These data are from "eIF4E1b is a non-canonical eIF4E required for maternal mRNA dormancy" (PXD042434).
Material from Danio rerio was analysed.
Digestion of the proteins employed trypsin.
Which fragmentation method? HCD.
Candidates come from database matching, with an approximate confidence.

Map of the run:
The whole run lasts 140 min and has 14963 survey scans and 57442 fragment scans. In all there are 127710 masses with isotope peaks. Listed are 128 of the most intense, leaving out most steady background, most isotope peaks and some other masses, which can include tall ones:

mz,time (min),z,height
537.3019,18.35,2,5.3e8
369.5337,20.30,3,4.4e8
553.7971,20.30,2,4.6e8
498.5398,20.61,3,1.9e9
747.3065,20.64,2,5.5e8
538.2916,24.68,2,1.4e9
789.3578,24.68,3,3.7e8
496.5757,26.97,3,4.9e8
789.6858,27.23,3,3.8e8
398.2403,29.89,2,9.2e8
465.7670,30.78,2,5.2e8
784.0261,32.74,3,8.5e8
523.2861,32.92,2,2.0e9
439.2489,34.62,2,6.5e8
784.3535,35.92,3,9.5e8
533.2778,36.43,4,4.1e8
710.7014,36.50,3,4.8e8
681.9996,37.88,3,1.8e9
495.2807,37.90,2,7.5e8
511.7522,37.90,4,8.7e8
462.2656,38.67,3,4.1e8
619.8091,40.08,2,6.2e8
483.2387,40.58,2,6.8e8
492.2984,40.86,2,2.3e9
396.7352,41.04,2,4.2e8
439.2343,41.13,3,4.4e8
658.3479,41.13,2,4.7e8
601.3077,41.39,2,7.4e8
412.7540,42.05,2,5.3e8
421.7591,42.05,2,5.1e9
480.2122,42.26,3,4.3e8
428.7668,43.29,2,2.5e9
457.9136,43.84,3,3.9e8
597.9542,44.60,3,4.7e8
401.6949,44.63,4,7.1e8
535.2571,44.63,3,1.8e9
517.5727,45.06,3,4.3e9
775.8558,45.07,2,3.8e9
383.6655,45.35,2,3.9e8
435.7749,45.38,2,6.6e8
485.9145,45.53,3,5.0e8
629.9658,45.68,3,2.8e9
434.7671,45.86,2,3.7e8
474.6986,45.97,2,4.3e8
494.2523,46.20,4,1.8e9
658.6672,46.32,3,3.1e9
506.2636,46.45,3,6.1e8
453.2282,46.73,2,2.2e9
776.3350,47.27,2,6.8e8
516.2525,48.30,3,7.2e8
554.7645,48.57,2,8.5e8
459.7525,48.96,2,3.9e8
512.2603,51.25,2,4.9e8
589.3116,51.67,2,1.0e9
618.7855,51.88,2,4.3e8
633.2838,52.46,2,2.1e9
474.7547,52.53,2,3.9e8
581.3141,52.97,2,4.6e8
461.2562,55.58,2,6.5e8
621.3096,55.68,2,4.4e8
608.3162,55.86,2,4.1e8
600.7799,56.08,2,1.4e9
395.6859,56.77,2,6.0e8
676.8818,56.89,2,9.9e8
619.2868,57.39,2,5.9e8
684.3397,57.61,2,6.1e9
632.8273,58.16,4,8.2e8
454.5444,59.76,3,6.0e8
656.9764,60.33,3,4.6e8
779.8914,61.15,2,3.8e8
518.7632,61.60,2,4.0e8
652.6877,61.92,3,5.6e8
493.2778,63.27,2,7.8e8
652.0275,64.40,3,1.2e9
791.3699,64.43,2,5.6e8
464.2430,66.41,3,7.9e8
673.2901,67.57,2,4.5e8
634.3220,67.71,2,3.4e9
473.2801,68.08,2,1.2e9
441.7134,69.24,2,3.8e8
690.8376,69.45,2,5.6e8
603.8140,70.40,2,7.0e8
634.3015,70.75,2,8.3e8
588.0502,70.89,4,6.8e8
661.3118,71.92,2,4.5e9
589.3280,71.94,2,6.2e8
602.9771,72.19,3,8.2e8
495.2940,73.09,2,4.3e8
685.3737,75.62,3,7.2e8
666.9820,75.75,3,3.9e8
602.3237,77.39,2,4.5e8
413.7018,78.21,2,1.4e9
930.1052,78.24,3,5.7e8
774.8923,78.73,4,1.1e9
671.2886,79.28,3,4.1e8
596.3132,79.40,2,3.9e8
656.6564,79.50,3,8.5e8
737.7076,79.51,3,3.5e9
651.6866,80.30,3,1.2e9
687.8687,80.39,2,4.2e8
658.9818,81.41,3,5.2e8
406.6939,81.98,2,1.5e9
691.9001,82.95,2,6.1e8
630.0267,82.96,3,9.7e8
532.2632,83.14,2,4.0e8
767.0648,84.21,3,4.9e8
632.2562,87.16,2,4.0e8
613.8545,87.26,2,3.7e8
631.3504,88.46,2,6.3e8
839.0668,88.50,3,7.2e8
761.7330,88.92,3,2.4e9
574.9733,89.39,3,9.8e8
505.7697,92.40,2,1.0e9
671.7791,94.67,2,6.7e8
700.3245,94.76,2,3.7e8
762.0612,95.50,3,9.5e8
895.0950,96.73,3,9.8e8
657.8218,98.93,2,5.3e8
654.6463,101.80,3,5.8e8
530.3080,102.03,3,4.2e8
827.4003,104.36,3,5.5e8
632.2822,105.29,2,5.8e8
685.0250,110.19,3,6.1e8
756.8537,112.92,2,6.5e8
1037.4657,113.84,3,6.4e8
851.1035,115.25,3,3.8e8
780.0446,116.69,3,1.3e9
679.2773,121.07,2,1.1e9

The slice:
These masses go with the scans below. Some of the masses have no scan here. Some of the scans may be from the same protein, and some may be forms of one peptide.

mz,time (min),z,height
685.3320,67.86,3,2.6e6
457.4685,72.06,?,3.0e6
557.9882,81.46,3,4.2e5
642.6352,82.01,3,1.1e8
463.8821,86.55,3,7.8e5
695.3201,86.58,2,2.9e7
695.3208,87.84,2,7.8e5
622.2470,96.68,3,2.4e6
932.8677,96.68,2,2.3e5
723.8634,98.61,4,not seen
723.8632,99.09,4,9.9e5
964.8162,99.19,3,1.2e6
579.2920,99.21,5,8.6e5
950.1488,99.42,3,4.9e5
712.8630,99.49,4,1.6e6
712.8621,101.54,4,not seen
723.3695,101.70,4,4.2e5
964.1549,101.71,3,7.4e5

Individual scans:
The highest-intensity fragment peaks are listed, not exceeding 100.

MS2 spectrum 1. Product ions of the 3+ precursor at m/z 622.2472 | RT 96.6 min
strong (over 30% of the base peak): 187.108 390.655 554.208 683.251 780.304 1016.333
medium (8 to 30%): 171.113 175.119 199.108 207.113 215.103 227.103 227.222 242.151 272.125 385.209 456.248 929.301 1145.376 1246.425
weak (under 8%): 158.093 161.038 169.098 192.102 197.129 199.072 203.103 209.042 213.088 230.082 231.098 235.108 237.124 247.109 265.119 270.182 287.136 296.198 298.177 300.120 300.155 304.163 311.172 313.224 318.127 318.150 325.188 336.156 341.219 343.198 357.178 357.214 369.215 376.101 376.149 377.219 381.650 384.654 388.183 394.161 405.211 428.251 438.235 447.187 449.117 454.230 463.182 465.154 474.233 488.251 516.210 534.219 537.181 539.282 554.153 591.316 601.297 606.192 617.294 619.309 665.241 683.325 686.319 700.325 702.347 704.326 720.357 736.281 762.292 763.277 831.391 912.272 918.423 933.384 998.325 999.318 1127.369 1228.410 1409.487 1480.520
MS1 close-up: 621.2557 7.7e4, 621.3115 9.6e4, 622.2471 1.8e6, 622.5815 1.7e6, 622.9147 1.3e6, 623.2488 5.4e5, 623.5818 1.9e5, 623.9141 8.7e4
Potential peptides:
- DVGLAYTESC[+45.9877]PEC[+45.9877]TER: 0.90
From: a variant or close relative of Vitellogenin 1 (vtg1, Q1LWN2)
Matched peaks: 780.304 is y6+, 187.108 is a2+, 390.655 is y6++, 554.208 is y4+, 683.251 is y5+, 1016.333 is y8+, 272.125 is b3+, 215.103 is b2+, 929.301 is y7+, 1246.425 is y10+, 175.119 is y1+, 1145.376 is y9+, 171.113 is internal GL, 199.108 is internal PE-CO, 242.151 is internal GLA, 227.103 is internal PE, 207.113 is internal AY-CO, 456.248 is b5+, 385.209 is b4+, 231.098 is internal TE, 405.211 is y3+, 357.214 is a4+, 763.277 is y6-NH3+, 203.103 is internal TE-CO, 235.108 is internal AY, 619.309 is b6+, 265.119 is internal YT, 247.109 is internal YT-H2O, 428.251 is a5+, 1409.487 is y11+, 665.241 is y5-H2O+, 376.101 is internal C[+45.9877]PE, 237.124 is internal YT-CO, 336.156 is internal AYT, 1127.369 is y9-H2O+, 376.149 is internal YTE-H2O, 702.347 is b7-H2O+, 304.163 is y2+, 918.423 is b9-H2O+, 381.650 is y6-H2O++, 762.292 is y6-H2O+, 158.093 is y1-NH3+, 720.357 is b7+, 1228.410 is y10-H2O+, 831.391 is b8-H2O+, 213.088 is internal TE-H2O, 601.297 is b6-H2O+, 537.181 is y4-NH3+, 606.192 is internal PEC[+45.9877]TE, 1480.520 is y12+, 394.161 is internal YTE, 591.316 is a6+, 287.136 is y2-NH3+, 388.183 is y3-NH3+, 465.154 is y7++, 998.325 is y8-H2O+, 438.235 is b5-H2O+, 341.219 is internal VGLA, 270.182 is internal VGL, 912.272 is y7-NH3+

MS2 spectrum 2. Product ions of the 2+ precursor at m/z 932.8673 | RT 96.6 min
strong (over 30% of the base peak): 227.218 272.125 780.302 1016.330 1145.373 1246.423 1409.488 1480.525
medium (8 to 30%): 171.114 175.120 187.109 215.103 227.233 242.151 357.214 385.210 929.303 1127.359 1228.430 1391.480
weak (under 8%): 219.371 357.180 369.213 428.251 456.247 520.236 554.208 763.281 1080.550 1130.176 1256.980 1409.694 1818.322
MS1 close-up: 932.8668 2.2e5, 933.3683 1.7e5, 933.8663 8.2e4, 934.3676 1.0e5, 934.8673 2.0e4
The same neutral mass as scan 1, in a different charge state and at about the same time. Shared peaks include that scan's y4+, y6+, y7+, y8+, y9+, y10+, y11+ and y12+.
Potential peptides:
- DVGLAYTESC[+45.9877]PEC[+45.9877]TER: 0.90
From: a variant or close relative of Vitellogenin 1 (vtg1, Q1LWN2)
Matched peaks: 1409.488 is y11+, 1246.423 is y10+, 272.125 is b3+, 1480.525 is y12+, 780.302 is y6+, 1016.330 is y8+, 1145.373 is y9+, 187.109 is a2+, 215.103 is b2+, 929.303 is y7+, 385.210 is b4+, 357.214 is a4+, 175.120 is y1+, 171.114 is internal GL, 242.151 is internal GLA, 1127.359 is y9-H2O+, 1391.480 is y11-H2O+, 763.281 is y6-NH3+, 428.251 is a5+, 554.208 is y4+, 456.247 is b5+

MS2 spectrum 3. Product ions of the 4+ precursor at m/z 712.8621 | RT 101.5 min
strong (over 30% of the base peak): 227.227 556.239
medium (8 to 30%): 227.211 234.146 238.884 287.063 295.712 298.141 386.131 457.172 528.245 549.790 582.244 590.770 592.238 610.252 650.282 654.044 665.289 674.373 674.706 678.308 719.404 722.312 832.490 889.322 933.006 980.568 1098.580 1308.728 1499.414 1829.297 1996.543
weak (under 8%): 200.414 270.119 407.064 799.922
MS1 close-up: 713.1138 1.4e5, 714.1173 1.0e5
Potential peptides:
- HC[+45.9877]VAVPSC[+45.9877]PAELLKPIHEITAEAISK: 0.90
From: a variant or close relative of Vitellogenin 1 (vtg1, Q1LWN2)
Matched peaks: 556.239 is b5+, 1308.728 is y12+, 889.322 is b8+, 457.172 is b4+, 298.141 is internal PAE, 719.404 is y7+, 287.063 is b2+, 832.490 is y8+, 549.790 is y10++, 528.245 is a5+, 234.146 is y2+, 722.312 is b7-H2O+, 386.131 is b3+, 1098.580 is y10+, 980.568 is y18++, 650.282 is b12++, 654.044 is y18+++

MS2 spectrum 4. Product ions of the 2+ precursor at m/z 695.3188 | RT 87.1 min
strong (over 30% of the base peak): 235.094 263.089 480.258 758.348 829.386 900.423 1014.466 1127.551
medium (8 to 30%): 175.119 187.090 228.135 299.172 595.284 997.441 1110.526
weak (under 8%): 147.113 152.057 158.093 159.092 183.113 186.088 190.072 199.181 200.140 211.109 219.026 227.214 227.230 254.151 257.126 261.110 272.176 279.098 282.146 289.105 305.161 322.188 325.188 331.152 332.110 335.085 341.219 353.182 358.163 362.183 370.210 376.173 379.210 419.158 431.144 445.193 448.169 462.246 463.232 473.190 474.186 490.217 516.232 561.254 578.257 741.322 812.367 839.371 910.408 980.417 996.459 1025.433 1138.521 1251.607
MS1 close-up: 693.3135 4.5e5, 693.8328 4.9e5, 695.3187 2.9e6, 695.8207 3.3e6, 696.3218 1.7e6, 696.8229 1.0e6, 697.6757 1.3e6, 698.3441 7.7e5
Potential peptides:
- C[+45.9877]ILNAAYDTGFR: 0.90
From: a variant or close relative of Vitellogenin 1 (vtg1, Q1LWN2)
Matched peaks: 235.094 is a2+, 1014.466 is y9+, 829.386 is y7+, 900.423 is y8+, 263.089 is b2+, 480.258 is y4+, 758.348 is y6+, 1127.551 is y10+, 228.135 is internal LN, 595.284 is y5+, 1110.526 is y10-NH3+, 299.172 is internal LNA, 997.441 is y9-NH3+, 175.119 is y1+, 186.088 is internal NA, 158.093 is y1-NH3+, 379.210 is y3+, 561.254 is b5+, 376.173 is b3+, 257.126 is internal NAA, 463.232 is y4-NH3+, 200.140 is internal LN-CO, 578.257 is y5-NH3+, 490.217 is b4+, 362.183 is y3-NH3+, 473.190 is b4-NH3+, 305.161 is y2-NH3+, 358.163 is b3-H2O+, 741.322 is y6-NH3+, 322.188 is y2+, 370.210 is internal LNAA, 341.219 is internal ILN, 812.367 is y7-NH3+, 462.246 is y4-H2O+, 996.459 is y9-H2O+, 279.098 is internal YD

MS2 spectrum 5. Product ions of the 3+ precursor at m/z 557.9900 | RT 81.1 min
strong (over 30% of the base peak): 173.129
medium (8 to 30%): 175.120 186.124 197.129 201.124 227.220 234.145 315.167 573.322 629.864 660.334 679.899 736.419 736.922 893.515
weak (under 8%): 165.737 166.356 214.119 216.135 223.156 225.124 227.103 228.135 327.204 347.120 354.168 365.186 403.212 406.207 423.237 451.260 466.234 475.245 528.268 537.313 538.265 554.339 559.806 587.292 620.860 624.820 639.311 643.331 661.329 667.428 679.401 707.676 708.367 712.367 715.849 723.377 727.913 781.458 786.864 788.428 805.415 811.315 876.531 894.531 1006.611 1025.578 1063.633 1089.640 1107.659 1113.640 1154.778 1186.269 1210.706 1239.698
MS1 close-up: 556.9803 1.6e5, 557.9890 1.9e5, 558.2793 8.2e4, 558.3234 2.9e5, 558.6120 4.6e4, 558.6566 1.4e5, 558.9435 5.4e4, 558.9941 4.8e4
Potential peptides:
- SLNVIARIPEITMSK: 0.98
From: a variant or close relative of Vitellogenin 1 (vtg1, Q1LWN2)
Matched peaks: 173.129 is a2+, 736.922 is y13++ 13C, 629.864 is y11++, 234.145 is y2+, 736.419 is y13++, 201.124 is b2+, 186.124 is internal NV-CO, 573.322 is y10++, 315.167 is b3+, 214.119 is internal NV, 365.186 is y3+, 805.415 is y7+, 679.401 is y12++, 466.234 is y4+, 727.913 is y13-NH3++, 216.135 is y2-H2O+, 227.103 is internal PE, 228.135 is internal LN, 403.212 is y7++, 327.204 is internal LNV, 620.860 is y11-H2O++, 708.367 is y6+

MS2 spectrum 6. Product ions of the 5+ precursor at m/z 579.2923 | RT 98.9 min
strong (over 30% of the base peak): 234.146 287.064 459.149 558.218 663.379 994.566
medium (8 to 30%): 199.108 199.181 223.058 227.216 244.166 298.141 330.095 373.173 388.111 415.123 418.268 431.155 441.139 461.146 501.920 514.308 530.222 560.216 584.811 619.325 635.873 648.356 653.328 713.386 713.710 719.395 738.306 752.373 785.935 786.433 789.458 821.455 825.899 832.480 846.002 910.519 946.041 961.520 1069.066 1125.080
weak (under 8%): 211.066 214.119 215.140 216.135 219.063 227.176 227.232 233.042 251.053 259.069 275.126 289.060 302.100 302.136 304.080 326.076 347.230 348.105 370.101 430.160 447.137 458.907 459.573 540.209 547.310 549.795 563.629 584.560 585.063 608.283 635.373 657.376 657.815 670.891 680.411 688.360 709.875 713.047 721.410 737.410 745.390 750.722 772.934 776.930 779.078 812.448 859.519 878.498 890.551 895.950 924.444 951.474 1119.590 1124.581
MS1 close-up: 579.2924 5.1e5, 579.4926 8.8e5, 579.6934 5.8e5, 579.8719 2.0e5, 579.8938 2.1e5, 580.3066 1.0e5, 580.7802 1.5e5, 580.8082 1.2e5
Potential peptides:
- HC[+45.9877]TAVPTC[+45.9877]PAELLRPIHEIATEAISK: 0.90
From: a variant or close relative of Vitellogenin 1 (vtg1, Q1LWN2)
Matched peaks: 459.149 is b4+, 558.218 is b5+, 663.379 is y18+++, 287.064 is b2+, 234.146 is y2+, 994.566 is y18++, 719.395 is y7+, 441.139 is b4-H2O+, 530.222 is a5+, 388.111 is b3+, 199.108 is internal PT, 946.041 is y17++, 832.480 is y8+, 910.519 is y16++, 648.356 is y6+, 330.095 is internal PTC[+45.9877]-H2O, 789.458 is y14++, 418.268 is y4+, 713.386 is y19+++ 13C, 431.155 is a4+, 961.520 is y9+, 1069.066 is y19++, 846.002 is y15++, 199.181 is internal LL-CO, 373.173 is internal ATEA, 223.058 is internal C[+45.9877]T-CO, 298.141 is internal PAE, 738.306 is b7-H2O+, 713.047 is y19+++, 302.136 is internal ATE, 347.230 is y3+, 370.101 is b3-H2O+, 779.078 is y21+++, 233.042 is internal C[+45.9877]T-H2O, 216.135 is y2-H2O+, 549.795 is y10++, 1119.590 is y20++, 259.069 is a2+, 348.105 is internal PTC[+45.9877], 547.310 is y5+, 540.209 is b5-H2O+, 447.137 is internal C[+45.9877]PAE, 680.411 is internal PAELLR, 227.176 is internal LL, 251.053 is internal C[+45.9877]T

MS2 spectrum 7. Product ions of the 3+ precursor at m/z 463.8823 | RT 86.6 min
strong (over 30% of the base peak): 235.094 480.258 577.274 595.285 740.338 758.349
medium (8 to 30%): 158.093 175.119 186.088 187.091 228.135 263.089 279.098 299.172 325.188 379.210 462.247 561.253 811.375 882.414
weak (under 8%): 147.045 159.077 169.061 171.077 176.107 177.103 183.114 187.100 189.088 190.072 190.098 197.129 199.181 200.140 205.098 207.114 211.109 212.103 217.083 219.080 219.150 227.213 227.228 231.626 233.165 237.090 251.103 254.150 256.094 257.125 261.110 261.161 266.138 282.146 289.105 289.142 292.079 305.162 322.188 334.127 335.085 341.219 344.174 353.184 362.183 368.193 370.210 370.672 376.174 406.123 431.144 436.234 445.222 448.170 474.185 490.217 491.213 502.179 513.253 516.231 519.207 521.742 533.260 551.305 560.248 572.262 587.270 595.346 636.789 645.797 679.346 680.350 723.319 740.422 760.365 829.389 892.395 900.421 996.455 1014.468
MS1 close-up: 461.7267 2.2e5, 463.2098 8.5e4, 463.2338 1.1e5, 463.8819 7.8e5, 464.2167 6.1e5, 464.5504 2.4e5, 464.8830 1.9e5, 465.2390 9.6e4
Same neutral mass as scan 4, at another charge. The peaks in common include that scan's y2+, y3+, y4+, y5+, y6+, y7+, y8+ and y9+.
Potential peptides:
- C[+45.9877]ILNAAYDTGFR: 0.90
From: a variant or close relative of Vitellogenin 1 (vtg1, Q1LWN2)
Matched peaks: 235.094 is a2+, 480.258 is y4+, 595.285 is y5+, 740.338 is y6-H2O+, 758.349 is y6+, 577.274 is y5-H2O+, 228.135 is internal LN, 379.210 is y3+, 263.089 is b2+, 175.119 is y1+, 299.172 is internal LNA, 811.375 is y7-H2O+, 561.253 is b5+, 158.093 is y1-NH3+, 186.088 is internal NA, 882.414 is y8-H2O+, 462.247 is y4-H2O+, 279.098 is internal YD, 257.125 is internal NAA, 322.188 is y2+, 829.389 is y7+, 305.162 is y2-NH3+, 900.421 is y8+, 376.174 is b3+, 370.672 is y6-H2O++, 362.183 is y3-NH3+, 996.455 is y9-H2O+, 490.217 is b4+, 200.140 is internal LN-CO, 177.103 is internal GF-CO, 159.077 is internal TG, 370.210 is internal LNAA, 341.219 is internal ILN, 533.260 is a5+, 189.088 is internal DT-CO, 1014.468 is y9+, 251.103 is internal YD-CO, 217.083 is internal DT, 289.142 is y5-H2O++, 205.098 is internal GF, 231.626 is y4-H2O++

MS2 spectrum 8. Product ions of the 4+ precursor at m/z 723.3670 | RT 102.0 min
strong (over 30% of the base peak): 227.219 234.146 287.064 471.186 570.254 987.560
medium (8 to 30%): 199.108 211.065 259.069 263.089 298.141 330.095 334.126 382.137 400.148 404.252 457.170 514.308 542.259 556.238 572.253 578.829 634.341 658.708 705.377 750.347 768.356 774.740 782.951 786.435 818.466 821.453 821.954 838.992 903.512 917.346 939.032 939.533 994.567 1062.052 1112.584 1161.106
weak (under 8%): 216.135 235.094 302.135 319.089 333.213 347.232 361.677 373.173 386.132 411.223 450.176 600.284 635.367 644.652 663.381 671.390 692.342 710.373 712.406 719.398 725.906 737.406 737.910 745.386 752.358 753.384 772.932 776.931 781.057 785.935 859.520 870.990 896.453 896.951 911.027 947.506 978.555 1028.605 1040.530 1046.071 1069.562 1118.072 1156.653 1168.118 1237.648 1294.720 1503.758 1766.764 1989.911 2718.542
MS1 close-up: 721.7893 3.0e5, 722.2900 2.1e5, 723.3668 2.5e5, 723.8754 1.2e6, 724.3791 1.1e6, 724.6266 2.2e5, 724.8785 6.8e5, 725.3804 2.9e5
Potential peptides:
- HC[+45.9877]IAVPTC[+45.9877]PAELLRPIHEIATEAVSK: 0.90
From: a variant or close relative of Vitellogenin 1 (vtg1, Q1LWN2)
Matched peaks: 570.254 is b5+, 287.064 is b2+, 987.560 is y18++, 471.186 is b4+, 234.146 is y2+, 658.708 is y18+++, 199.108 is internal PT, 818.466 is y8+, 750.347 is b7-H2O+, 939.533 is y17++ 13C, 542.259 is a5+, 705.377 is y7+, 903.512 is y16++, 404.252 is y4+, 400.148 is b3+, 1062.052 is y19++, 838.992 is y15++, 1161.106 is y21++, 334.126 is internal C[+45.9877]IA, 939.032 is y17++, 917.346 is b8+, 382.137 is b3-H2O+, 259.069 is a2+, 263.089 is internal C[+45.9877]I, 298.141 is internal PAE, 768.356 is b7+, 634.341 is y6+, 1112.584 is y20++, 302.135 is internal ATE, 216.135 is y2-H2O+, 947.506 is y9+, 373.173 is internal ATEA, 450.176 is b8-H2O++, 235.094 is internal C[+45.9877]I-CO, 978.555 is y18-H2O++, 1237.648 is y23-NH3++, 411.223 is internal PAEL, 333.213 is y3+, 725.906 is y13++

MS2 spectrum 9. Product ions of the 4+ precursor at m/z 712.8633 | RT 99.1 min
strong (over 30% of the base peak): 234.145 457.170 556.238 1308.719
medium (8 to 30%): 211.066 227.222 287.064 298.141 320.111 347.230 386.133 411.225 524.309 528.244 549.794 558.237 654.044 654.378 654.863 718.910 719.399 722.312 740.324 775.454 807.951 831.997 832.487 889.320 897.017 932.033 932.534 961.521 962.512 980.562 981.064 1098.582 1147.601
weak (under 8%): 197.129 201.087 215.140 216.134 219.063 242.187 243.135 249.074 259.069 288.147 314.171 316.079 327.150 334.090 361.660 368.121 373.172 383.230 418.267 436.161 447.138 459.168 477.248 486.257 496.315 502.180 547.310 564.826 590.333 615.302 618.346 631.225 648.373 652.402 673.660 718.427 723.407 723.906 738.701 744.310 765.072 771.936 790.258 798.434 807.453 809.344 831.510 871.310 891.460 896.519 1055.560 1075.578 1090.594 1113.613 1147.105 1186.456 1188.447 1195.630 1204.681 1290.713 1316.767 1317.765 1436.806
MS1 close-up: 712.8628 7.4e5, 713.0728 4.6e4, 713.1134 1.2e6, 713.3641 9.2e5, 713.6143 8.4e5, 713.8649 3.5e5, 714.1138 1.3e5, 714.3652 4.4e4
The same precursor as scan 3, but 2 min earlier. The peaks in common include that scan's y2+, y7+, y8+, y10+, y10++, y12+, y18++ and y18+++.
Potential peptides:
- HC[+45.9877]VAVPSC[+45.9877]PAELLKPIHEITAEAISK: 0.90
From: a variant or close relative of Vitellogenin 1 (vtg1, Q1LWN2)
Matched peaks: 556.238 is b5+, 457.170 is b4+, 1308.719 is y12+, 234.145 is y2+, 287.064 is b2+, 719.399 is y7+, 981.064 is y18++ 13C, 832.487 is y8+, 298.141 is internal PAE, 889.320 is b8+, 722.312 is b7-H2O+, 980.562 is y18++, 528.244 is a5+, 654.378 is y18+++ 13C, 411.225 is internal PAEL, 386.133 is b3+, 654.863 is y12++, 1098.582 is y10+, 932.534 is y17++ 13C, 961.521 is y9+, 549.794 is y10++, 654.044 is y18+++, 524.309 is internal PAELL, 718.910 is y13++, 740.324 is b7+, 320.111 is internal C[+45.9877]VA, 775.454 is y14++, 932.033 is y17++, 897.017 is y16++ 13C, 347.230 is y3+, 831.997 is y15++, 1147.601 is y21++ 13C, 418.267 is y4+, 1436.806 is y13+, 314.171 is internal AEL, 316.079 is internal PSC[+45.9877]-H2O, 618.346 is y6+, 216.134 is y2-H2O+, 249.074 is internal C[+45.9877]V, 373.172 is internal TAEA, 259.069 is a2+, 896.519 is y16++, 631.225 is internal PSC[+45.9877]PAE, 368.121 is b3-H2O+, 243.135 is internal EL, 201.087 is internal AE, 765.072 is y21+++, 436.161 is b8-H2O++, 652.402 is internal PAELLK, 1186.456 is b11+, 242.187 is internal LK, 327.150 is b6++, 334.090 is internal PSC[+45.9877], 547.310 is y5+, 871.310 is b8-H2O+, 1147.105 is y21++, 215.140 is internal IT, 361.660 is b7-H2O++, 1290.713 is y12-H2O+, 477.248 is internal PIHE, 197.129 is internal VP, 590.333 is internal PIHEI, 502.180 is internal PSC[+45.9877]PA, 447.138 is internal C[+45.9877]PAE

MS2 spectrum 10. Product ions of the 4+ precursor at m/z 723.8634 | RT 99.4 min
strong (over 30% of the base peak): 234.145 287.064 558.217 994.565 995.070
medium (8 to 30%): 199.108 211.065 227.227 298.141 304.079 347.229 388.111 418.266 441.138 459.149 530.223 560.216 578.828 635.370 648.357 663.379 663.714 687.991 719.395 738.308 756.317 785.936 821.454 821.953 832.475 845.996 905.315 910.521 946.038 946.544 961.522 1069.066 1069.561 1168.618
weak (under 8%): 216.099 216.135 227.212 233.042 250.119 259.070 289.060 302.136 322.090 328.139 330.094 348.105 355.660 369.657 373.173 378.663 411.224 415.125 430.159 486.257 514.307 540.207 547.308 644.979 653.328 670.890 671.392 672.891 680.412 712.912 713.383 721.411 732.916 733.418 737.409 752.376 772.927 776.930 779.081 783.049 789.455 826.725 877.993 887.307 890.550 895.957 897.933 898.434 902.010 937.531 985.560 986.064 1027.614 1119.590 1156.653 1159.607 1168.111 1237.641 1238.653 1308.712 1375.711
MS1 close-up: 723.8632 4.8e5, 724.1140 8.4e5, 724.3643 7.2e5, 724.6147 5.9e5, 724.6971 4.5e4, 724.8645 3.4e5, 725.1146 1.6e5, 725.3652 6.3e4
Same neutral mass as scan 6, in a different charge state and at about the same time. Shared peaks include scan 6's y15++, y16++, y17++, y18++, y18+++, y19++, y20++ and y21+++.
Potential peptides:
- HC[+45.9877]TAVPTC[+45.9877]PAELLRPIHEIATEAISK: 0.90
From: a variant or close relative of Vitellogenin 1 (vtg1, Q1LWN2)
Matched peaks: 558.217 is b5+, 995.070 is y18++ 13C, 287.064 is b2+, 994.565 is y18++, 234.145 is y2+, 459.149 is b4+, 719.395 is y7+, 663.714 is y18+++ 13C, 530.223 is a5+, 1069.561 is y19++ 13C, 946.544 is y17++ 13C, 910.521 is y16++, 738.308 is b7-H2O+, 418.266 is y4+, 304.079 is internal C[+45.9877]TA-H2O, 663.379 is y18+++, 756.317 is b7+, 199.108 is internal PT, 946.038 is y17++, 905.315 is b8+, 961.522 is y9+, 845.996 is y15++, 832.475 is y8+, 347.229 is y3+, 648.357 is y6+, 1069.066 is y19++, 388.111 is b3+, 441.138 is b4-H2O+, 298.141 is internal PAE, 789.455 is y14++, 540.207 is b5-H2O+, 330.094 is internal PTC[+45.9877]-H2O, 259.070 is a2+, 779.081 is y21+++, 373.173 is internal ATEA, 302.136 is internal ATE, 216.135 is y2-H2O+, 898.434 is b16++ 13C, 1119.590 is y20++, 322.090 is internal C[+45.9877]TA, 887.307 is b8-H2O+, 328.139 is b6++, 1168.111 is y21++, 986.064 is y18-H2O++ 13C, 680.412 is internal PAELLR, 411.224 is internal PAEL, 369.657 is b7-H2O++, 733.418 is y13++ 13C, 1308.712 is y12+, 547.308 is y5+, 378.663 is b7++, 897.933 is b16++, 348.105 is internal PTC[+45.9877], 1159.607 is y21-NH3++, 985.560 is y18-H2O++, 732.916 is y13++, 937.531 is y17-NH3++, 902.010 is y16-NH3++

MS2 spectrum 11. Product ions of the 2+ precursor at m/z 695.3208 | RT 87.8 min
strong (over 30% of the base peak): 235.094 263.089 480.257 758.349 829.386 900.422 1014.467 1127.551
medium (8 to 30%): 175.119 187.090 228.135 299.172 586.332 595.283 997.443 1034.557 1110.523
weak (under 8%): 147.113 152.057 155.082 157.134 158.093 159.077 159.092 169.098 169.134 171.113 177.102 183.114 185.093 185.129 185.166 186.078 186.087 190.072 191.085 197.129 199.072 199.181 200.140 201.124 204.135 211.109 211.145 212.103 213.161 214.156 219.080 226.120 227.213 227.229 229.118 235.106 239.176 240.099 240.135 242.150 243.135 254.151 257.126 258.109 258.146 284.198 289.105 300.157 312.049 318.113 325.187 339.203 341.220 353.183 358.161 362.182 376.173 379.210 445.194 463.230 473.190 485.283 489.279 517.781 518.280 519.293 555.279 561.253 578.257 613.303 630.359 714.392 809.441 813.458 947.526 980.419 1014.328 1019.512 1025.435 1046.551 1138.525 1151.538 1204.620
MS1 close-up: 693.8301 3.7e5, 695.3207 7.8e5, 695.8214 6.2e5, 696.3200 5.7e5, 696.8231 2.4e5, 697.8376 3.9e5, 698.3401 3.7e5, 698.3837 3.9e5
Same neutral mass as scan 7, in a different charge state. The peaks in common include scan 7's y1+, y3+, y4+, y5+, y6+, y7+, y8+ and y9+.
Potential peptides:
- C[+45.9877]ILNAAYDTGFR: 0.90
From: a variant or close relative of Vitellogenin 1 (vtg1, Q1LWN2)
Matched peaks: 235.094 is a2+, 1014.467 is y9+, 829.386 is y7+, 263.089 is b2+, 900.422 is y8+, 1127.551 is y10+, 480.257 is y4+, 758.349 is y6+, 175.119 is y1+, 228.135 is internal LN, 595.283 is y5+, 1110.523 is y10-NH3+, 997.443 is y9-NH3+, 299.172 is internal LNA, 376.173 is b3+, 158.093 is y1-NH3+, 186.087 is internal NA, 379.210 is y3+, 561.253 is b5+, 235.106 is internal AY, 257.126 is internal NAA, 200.140 is internal LN-CO, 341.220 is internal ILN, 555.279 is y10-H2O++, 463.230 is y4-NH3+, 362.182 is y3-NH3+, 358.161 is b3-H2O+, 473.190 is b4-NH3+, 578.257 is y5-NH3+, 159.077 is internal TG

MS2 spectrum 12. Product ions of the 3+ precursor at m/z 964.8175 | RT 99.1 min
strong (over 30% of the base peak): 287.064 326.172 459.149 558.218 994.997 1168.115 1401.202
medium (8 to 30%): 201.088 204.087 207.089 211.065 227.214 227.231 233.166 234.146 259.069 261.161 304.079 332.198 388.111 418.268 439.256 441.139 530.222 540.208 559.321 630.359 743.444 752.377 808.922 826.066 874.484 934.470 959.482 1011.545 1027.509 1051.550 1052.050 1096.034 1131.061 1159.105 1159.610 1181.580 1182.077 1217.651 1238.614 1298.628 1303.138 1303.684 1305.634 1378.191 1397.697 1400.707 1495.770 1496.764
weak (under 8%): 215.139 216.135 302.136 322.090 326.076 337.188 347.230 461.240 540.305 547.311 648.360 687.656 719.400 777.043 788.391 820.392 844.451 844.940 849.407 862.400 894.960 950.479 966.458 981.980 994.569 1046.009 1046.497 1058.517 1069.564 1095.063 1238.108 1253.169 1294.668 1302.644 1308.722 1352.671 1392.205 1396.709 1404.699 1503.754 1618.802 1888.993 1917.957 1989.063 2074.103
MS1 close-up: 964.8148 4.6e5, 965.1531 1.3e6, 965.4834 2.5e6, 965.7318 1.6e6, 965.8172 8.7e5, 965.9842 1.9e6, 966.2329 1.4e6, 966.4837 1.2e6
Same neutral mass as scan 6, at another charge and at about the same time. Shared peaks include scan 6's b5+, y2+, y3+, y4+, y5+, y6+, y7+ and y18++.
Potential peptides:
- HC[+45.9877]TAVPTC[+45.9877]PAELLRPIHEIATEAISK: 0.90
From: a variant or close relative of Vitellogenin 1 (vtg1, Q1LWN2)
Matched peaks: 1168.115 is y21++, 287.064 is b2+, 558.218 is b5+, 459.149 is b4+, 530.222 is a5+, 234.146 is y2+, 1303.684 is y24++, 1159.610 is y21-NH3++, 418.268 is y4+, 388.111 is b3+, 259.069 is a2+, 441.139 is b4-H2O+, 1217.651 is y22++, 304.079 is internal C[+45.9877]TA-H2O, 1378.191 is y25++, 540.208 is b5-H2O+, 1159.105 is y21-H2O++, 302.136 is internal ATE, 1253.169 is y23++, 347.230 is y3+, 216.135 is y2-H2O+, 994.569 is y18++, 966.458 is b17++, 322.090 is internal C[+45.9877]TA, 648.360 is y6+, 719.400 is y7+, 547.311 is y5+, 1308.722 is y12+

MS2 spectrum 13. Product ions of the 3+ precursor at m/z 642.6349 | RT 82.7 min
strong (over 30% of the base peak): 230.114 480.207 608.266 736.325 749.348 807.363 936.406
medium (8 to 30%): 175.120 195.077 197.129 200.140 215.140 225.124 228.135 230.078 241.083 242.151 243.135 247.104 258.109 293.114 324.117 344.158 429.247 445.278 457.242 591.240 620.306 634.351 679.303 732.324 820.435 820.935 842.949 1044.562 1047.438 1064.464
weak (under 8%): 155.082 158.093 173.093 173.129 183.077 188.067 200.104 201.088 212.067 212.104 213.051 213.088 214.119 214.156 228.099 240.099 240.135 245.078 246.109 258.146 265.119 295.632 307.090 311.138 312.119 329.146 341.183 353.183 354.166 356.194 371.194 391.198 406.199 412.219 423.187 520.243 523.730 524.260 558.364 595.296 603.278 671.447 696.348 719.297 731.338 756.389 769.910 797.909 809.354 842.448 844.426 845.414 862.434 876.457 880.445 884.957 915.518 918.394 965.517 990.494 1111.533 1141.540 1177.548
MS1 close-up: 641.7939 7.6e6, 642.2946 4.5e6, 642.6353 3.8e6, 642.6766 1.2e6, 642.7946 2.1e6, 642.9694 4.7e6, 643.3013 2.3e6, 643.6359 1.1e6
Potential peptides:
- TQNIYELQEAGAQGVC[+45.9877]R: 0.90
From: a variant or close relative of Vitellogenin 1 (vtg1, Q1LWN2)
Matched peaks: 736.325 is y7+, 807.363 is y8+, 936.406 is y9+, 230.114 is b2+, 480.207 is y4+, 749.348 is b6+, 608.266 is y5+, 344.158 is b3+, 457.242 is b4+, 679.303 is y6+, 215.140 is internal EL-CO, 175.120 is y1+, 258.109 is internal QE, 293.114 is internal YE, 242.151 is internal LQ, 1064.464 is y10+, 429.247 is a4+, 200.140 is internal NI-CO, 732.324 is b6-NH3+, 324.117 is y2+, 591.240 is y5-NH3+, 620.306 is b5+, 228.135 is internal NI, 243.135 is internal EL, 1047.438 is y10-NH3+, 225.124 is internal EL-H2O, 862.434 is b7+, 371.194 is internal ELQ, 214.156 is internal LQ-CO, 200.104 is internal AQ, 731.338 is b6-H2O+, 173.093 is internal EA-CO, 523.730 is y10-H2O++, 183.077 is internal EA-H2O, 406.199 is internal IYE, 520.243 is internal NIYE, 329.146 is internal QEA, 240.099 is internal QE-H2O, 307.090 is y2-NH3+, 918.394 is y9-H2O+, 845.414 is b7-NH3+, 423.187 is y3+, 603.278 is b5-NH3+, 212.104 is b2-H2O+, 353.183 is internal ELQ-H2O, 719.297 is y7-NH3+, 213.088 is b2-NH3+, 844.426 is b7-H2O+, 201.088 is internal EA, 265.119 is internal YE-CO, 1177.548 is y11+, 158.093 is y1-NH3+, 391.198 is internal NIY, 356.194 is internal QNI, 990.494 is b8+, 311.138 is internal QEA-H2O

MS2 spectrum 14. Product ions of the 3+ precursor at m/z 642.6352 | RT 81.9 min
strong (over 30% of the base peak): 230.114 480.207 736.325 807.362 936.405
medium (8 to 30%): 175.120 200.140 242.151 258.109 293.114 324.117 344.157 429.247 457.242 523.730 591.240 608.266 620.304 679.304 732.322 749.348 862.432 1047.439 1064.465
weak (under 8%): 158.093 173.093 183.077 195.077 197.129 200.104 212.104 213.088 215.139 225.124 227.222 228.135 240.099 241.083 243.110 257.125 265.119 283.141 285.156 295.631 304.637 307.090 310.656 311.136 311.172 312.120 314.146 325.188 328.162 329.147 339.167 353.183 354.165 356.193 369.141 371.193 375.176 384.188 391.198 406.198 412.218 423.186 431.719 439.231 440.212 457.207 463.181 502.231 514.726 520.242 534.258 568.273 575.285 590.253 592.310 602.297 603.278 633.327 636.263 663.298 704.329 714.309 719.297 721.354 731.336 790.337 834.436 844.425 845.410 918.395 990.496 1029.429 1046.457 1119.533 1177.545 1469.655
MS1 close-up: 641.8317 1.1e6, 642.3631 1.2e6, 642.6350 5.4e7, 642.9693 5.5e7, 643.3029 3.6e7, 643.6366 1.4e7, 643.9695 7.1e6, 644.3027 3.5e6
The same precursor as scan 13. Recurring here: scan 13's y4+, y5+, y6+, y7+, y8+, y9+, y10+ and y11+.
Potential peptides:
- TQNIYELQEAGAQGVC[+45.9877]R: 0.90
From: a variant or close relative of Vitellogenin 1 (vtg1, Q1LWN2)
Matched peaks: 736.325 is y7+, 807.362 is y8+, 936.405 is y9+, 480.207 is y4+, 230.114 is b2+, 749.348 is b6+, 344.157 is b3+, 608.266 is y5+, 457.242 is b4+, 679.304 is y6+, 258.109 is internal QE, 1064.465 is y10+, 242.151 is internal LQ, 293.114 is internal YE, 591.240 is y5-NH3+, 324.117 is y2+, 175.120 is y1+, 429.247 is a4+, 200.140 is internal NI-CO, 1047.439 is y10-NH3+, 523.730 is y10-H2O++, 732.322 is b6-NH3+, 620.304 is b5+, 862.432 is b7+, 371.193 is internal ELQ, 228.135 is internal NI, 918.395 is y9-H2O+, 731.336 is b6-H2O+, 845.410 is b7-NH3+, 307.090 is y2-NH3+, 391.198 is internal NIY, 520.242 is internal NIYE, 603.278 is b5-NH3+, 240.099 is internal QE-H2O, 213.088 is b2-NH3+, 243.110 is internal QN, 406.198 is internal IYE, 356.193 is internal QNI, 423.186 is y3+, 200.104 is internal AQ, 212.104 is b2-H2O+, 719.297 is y7-NH3+, 534.258 is internal YELQ, 353.183 is internal ELQ-H2O, 1177.545 is y11+, 844.425 is b7-H2O+, 990.496 is b8+, 158.093 is y1-NH3+, 265.119 is internal YE-CO, 440.212 is b4-NH3+, 592.310 is a5+, 311.136 is internal QEA-H2O, 329.147 is internal QEA, 463.181 is y4-NH3+, 304.637 is y5++, 439.231 is b4-H2O+, 790.337 is y8-NH3+, 257.125 is internal GAQ, 721.354 is a6+, 314.146 is internal GAQG, 328.162 is internal AGAQ, 834.436 is a7+, 1046.457 is y10-H2O+, 1469.655 is y13+, 1119.533 is b9+, 285.156 is internal QGV, 602.297 is b5-H2O+

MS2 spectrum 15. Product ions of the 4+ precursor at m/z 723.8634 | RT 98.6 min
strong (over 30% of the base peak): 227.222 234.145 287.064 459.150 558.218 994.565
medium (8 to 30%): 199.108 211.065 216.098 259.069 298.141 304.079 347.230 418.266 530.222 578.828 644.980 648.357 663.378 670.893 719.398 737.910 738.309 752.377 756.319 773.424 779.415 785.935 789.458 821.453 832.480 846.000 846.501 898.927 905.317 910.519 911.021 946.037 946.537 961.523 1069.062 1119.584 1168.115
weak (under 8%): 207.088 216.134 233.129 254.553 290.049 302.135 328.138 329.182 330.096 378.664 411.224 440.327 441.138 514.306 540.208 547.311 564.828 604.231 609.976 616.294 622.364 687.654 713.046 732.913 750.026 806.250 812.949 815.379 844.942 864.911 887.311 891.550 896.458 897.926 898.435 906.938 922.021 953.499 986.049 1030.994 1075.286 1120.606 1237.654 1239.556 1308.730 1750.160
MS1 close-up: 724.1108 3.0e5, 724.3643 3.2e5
The same precursor as scan 10. Shared peaks include scan 10's y15++, y16++, y17++, y18++, y18+++, y19++, y20++ and y21++.
Potential peptides:
- HC[+45.9877]TAVPTC[+45.9877]PAELLRPIHEIATEAISK: 0.90
From: a variant or close relative of Vitellogenin 1 (vtg1, Q1LWN2)
Matched peaks: 558.218 is b5+, 994.565 is y18++, 287.064 is b2+, 459.150 is b4+, 234.145 is y2+, 663.378 is y18+++, 719.398 is y7+, 1168.115 is y21++, 911.021 is y16++ 13C, 946.537 is y17++ 13C, 738.309 is b7-H2O+, 756.319 is b7+, 946.037 is y17++, 418.266 is y4+, 832.480 is y8+, 910.519 is y16++, 905.317 is b8+, 530.222 is a5+, 846.501 is y15++ 13C, 789.458 is y14++, 961.523 is y9+, 199.108 is internal PT, 648.357 is y6+, 846.000 is y15++, 1119.584 is y20++, 347.230 is y3+, 259.069 is a2+, 298.141 is internal PAE, 1069.062 is y19++, 713.046 is y19+++, 898.435 is b16++ 13C, 216.134 is y2-H2O+, 887.311 is b8-H2O+, 1308.730 is y12+, 547.311 is y5+, 1030.994 is b18++, 302.135 is internal ATE, 687.654 is b18+++, 732.913 is y13++, 411.224 is internal PAEL, 897.926 is b16++, 441.138 is b4-H2O+, 986.049 is y18-NH3++, 328.138 is b6++, 378.664 is b7++, 540.208 is b5-H2O+

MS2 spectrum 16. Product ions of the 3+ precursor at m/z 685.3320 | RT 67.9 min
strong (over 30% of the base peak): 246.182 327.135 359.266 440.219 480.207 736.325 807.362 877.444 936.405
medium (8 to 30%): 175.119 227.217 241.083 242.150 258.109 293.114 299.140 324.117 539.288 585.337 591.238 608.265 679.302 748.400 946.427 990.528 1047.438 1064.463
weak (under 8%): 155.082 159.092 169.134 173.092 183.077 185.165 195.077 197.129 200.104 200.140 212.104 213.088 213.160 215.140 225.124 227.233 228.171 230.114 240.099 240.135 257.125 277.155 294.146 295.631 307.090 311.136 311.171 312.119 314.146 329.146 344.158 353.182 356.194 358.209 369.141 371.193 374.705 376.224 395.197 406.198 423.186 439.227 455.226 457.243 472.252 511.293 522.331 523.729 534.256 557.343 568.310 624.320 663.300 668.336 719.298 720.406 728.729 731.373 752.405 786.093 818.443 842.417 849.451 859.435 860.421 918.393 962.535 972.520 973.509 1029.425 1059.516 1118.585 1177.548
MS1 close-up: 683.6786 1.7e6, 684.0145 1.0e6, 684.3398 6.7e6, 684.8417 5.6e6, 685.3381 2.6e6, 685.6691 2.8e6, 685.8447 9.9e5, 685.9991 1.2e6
Relative to scan 14, this peptide measures about 128.09 Da heavier. Recurring here: that scan's y4+, y5+, y6+, y7+, y8+, y9+, y10+ and y11+. Shifted by that mass: that scan's b2+ to 358.209 (b3+ here), b3+ to 472.252 (b4+ here), b4+ to 585.337 (b5+ here), b5+ to 748.400 (b6+ here), b6+ to 877.444 (b7+ here).
Potential peptides:
- KTQNIYELQEAGAQGVC[+45.9877]R: 0.90
From: a variant or close relative of Vitellogenin 1 (vtg1, Q1LWN2)
Matched peaks: 736.325 is y7+, 807.362 is y8+, 877.444 is b7+, 936.405 is y9+, 480.207 is y4+, 585.337 is b5+, 608.265 is y5+, 990.528 is b8+, 748.400 is b6+, 679.302 is y6+, 1064.463 is y10+, 258.109 is internal QE, 293.114 is internal YE, 1047.438 is y10-NH3+, 175.119 is y1+, 324.117 is y2+, 242.150 is internal LQ, 591.238 is y5-NH3+, 568.310 is b5-NH3+, 1118.585 is b9+, 918.393 is y9-H2O+, 860.421 is b7-NH3+, 439.227 is b7++, 371.193 is internal ELQ, 212.104 is internal TQ-H2O, 523.729 is y10-H2O++, 557.343 is a5+, 230.114 is internal TQ, 307.090 is y2-NH3+, 455.226 is b4-NH3+, 973.509 is b8-NH3+, 240.099 is internal QE-H2O, 962.535 is a8+, 472.252 is b4+, 624.320 is b10++, 719.298 is y7-NH3+, 200.104 is internal AQ, 457.243 is internal TQNI, 277.155 is internal IY, 344.158 is internal TQN, 423.186 is y3+, 329.146 is internal QEA, 311.136 is internal QEA-H2O, 859.435 is b7-H2O+, 356.194 is internal QNI, 849.451 is a7+, 374.705 is b6++, 314.146 is internal GAQG, 720.406 is a6+, 731.373 is b6-NH3+, 972.520 is b8-H2O+, 1177.548 is y11+, 358.209 is b3+, 406.198 is internal IYE, 257.125 is internal GAQ, 534.256 is internal YELQ, 353.182 is internal ELQ-H2O

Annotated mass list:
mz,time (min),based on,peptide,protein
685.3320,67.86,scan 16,KTQNIYELQEAGAQGVC[+45.9877]R,a variant or close relative of vtg1
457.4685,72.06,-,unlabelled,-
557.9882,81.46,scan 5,SLNVIARIPEITMSK,a variant or close relative of vtg1
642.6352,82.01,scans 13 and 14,TQNIYELQEAGAQGVC[+45.9877]R,a variant or close relative of vtg1
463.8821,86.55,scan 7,C[+45.9877]ILNAAYDTGFR,a variant or close relative of vtg1
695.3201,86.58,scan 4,C[+45.9877]ILNAAYDTGFR,a variant or close relative of vtg1
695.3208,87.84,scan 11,C[+45.9877]ILNAAYDTGFR,a variant or close relative of vtg1
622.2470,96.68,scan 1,DVGLAYTESC[+45.9877]PEC[+45.9877]TER,a variant or close relative of vtg1
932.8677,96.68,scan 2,DVGLAYTESC[+45.9877]PEC[+45.9877]TER,a variant or close relative of vtg1
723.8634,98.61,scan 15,HC[+45.9877]TAVPTC[+45.9877]PAELLRPIHEIATEAISK,a variant or close relative of vtg1
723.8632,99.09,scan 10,HC[+45.9877]TAVPTC[+45.9877]PAELLRPIHEIATEAISK,a variant or close relative of vtg1
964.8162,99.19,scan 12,HC[+45.9877]TAVPTC[+45.9877]PAELLRPIHEIATEAISK,a variant or close relative of vtg1
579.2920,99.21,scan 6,HC[+45.9877]TAVPTC[+45.9877]PAELLRPIHEIATEAISK,a variant or close relative of vtg1
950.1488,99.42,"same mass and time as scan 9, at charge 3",HC[+45.9877]VAVPSC[+45.9877]PAELLKPIHEITAEAISK,a variant or close relative of vtg1
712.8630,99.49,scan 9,HC[+45.9877]VAVPSC[+45.9877]PAELLKPIHEITAEAISK,a variant or close relative of vtg1
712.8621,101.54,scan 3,HC[+45.9877]VAVPSC[+45.9877]PAELLKPIHEITAEAISK,a variant or close relative of vtg1
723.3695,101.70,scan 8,HC[+45.9877]IAVPTC[+45.9877]PAELLRPIHEIATEAVSK,a variant or close relative of vtg1
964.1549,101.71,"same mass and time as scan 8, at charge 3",HC[+45.9877]IAVPTC[+45.9877]PAELLRPIHEIATEAVSK,a variant or close relative of vtg1

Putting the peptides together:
- Scans 1, 2, 3, 4, 5, 6, 7, 8, 9, 10, 11, 12, 13, 14, 15 and 16: 8 peptides of Vitellogenin 1 (vtg1, Q1LWN2) or of its close relatives.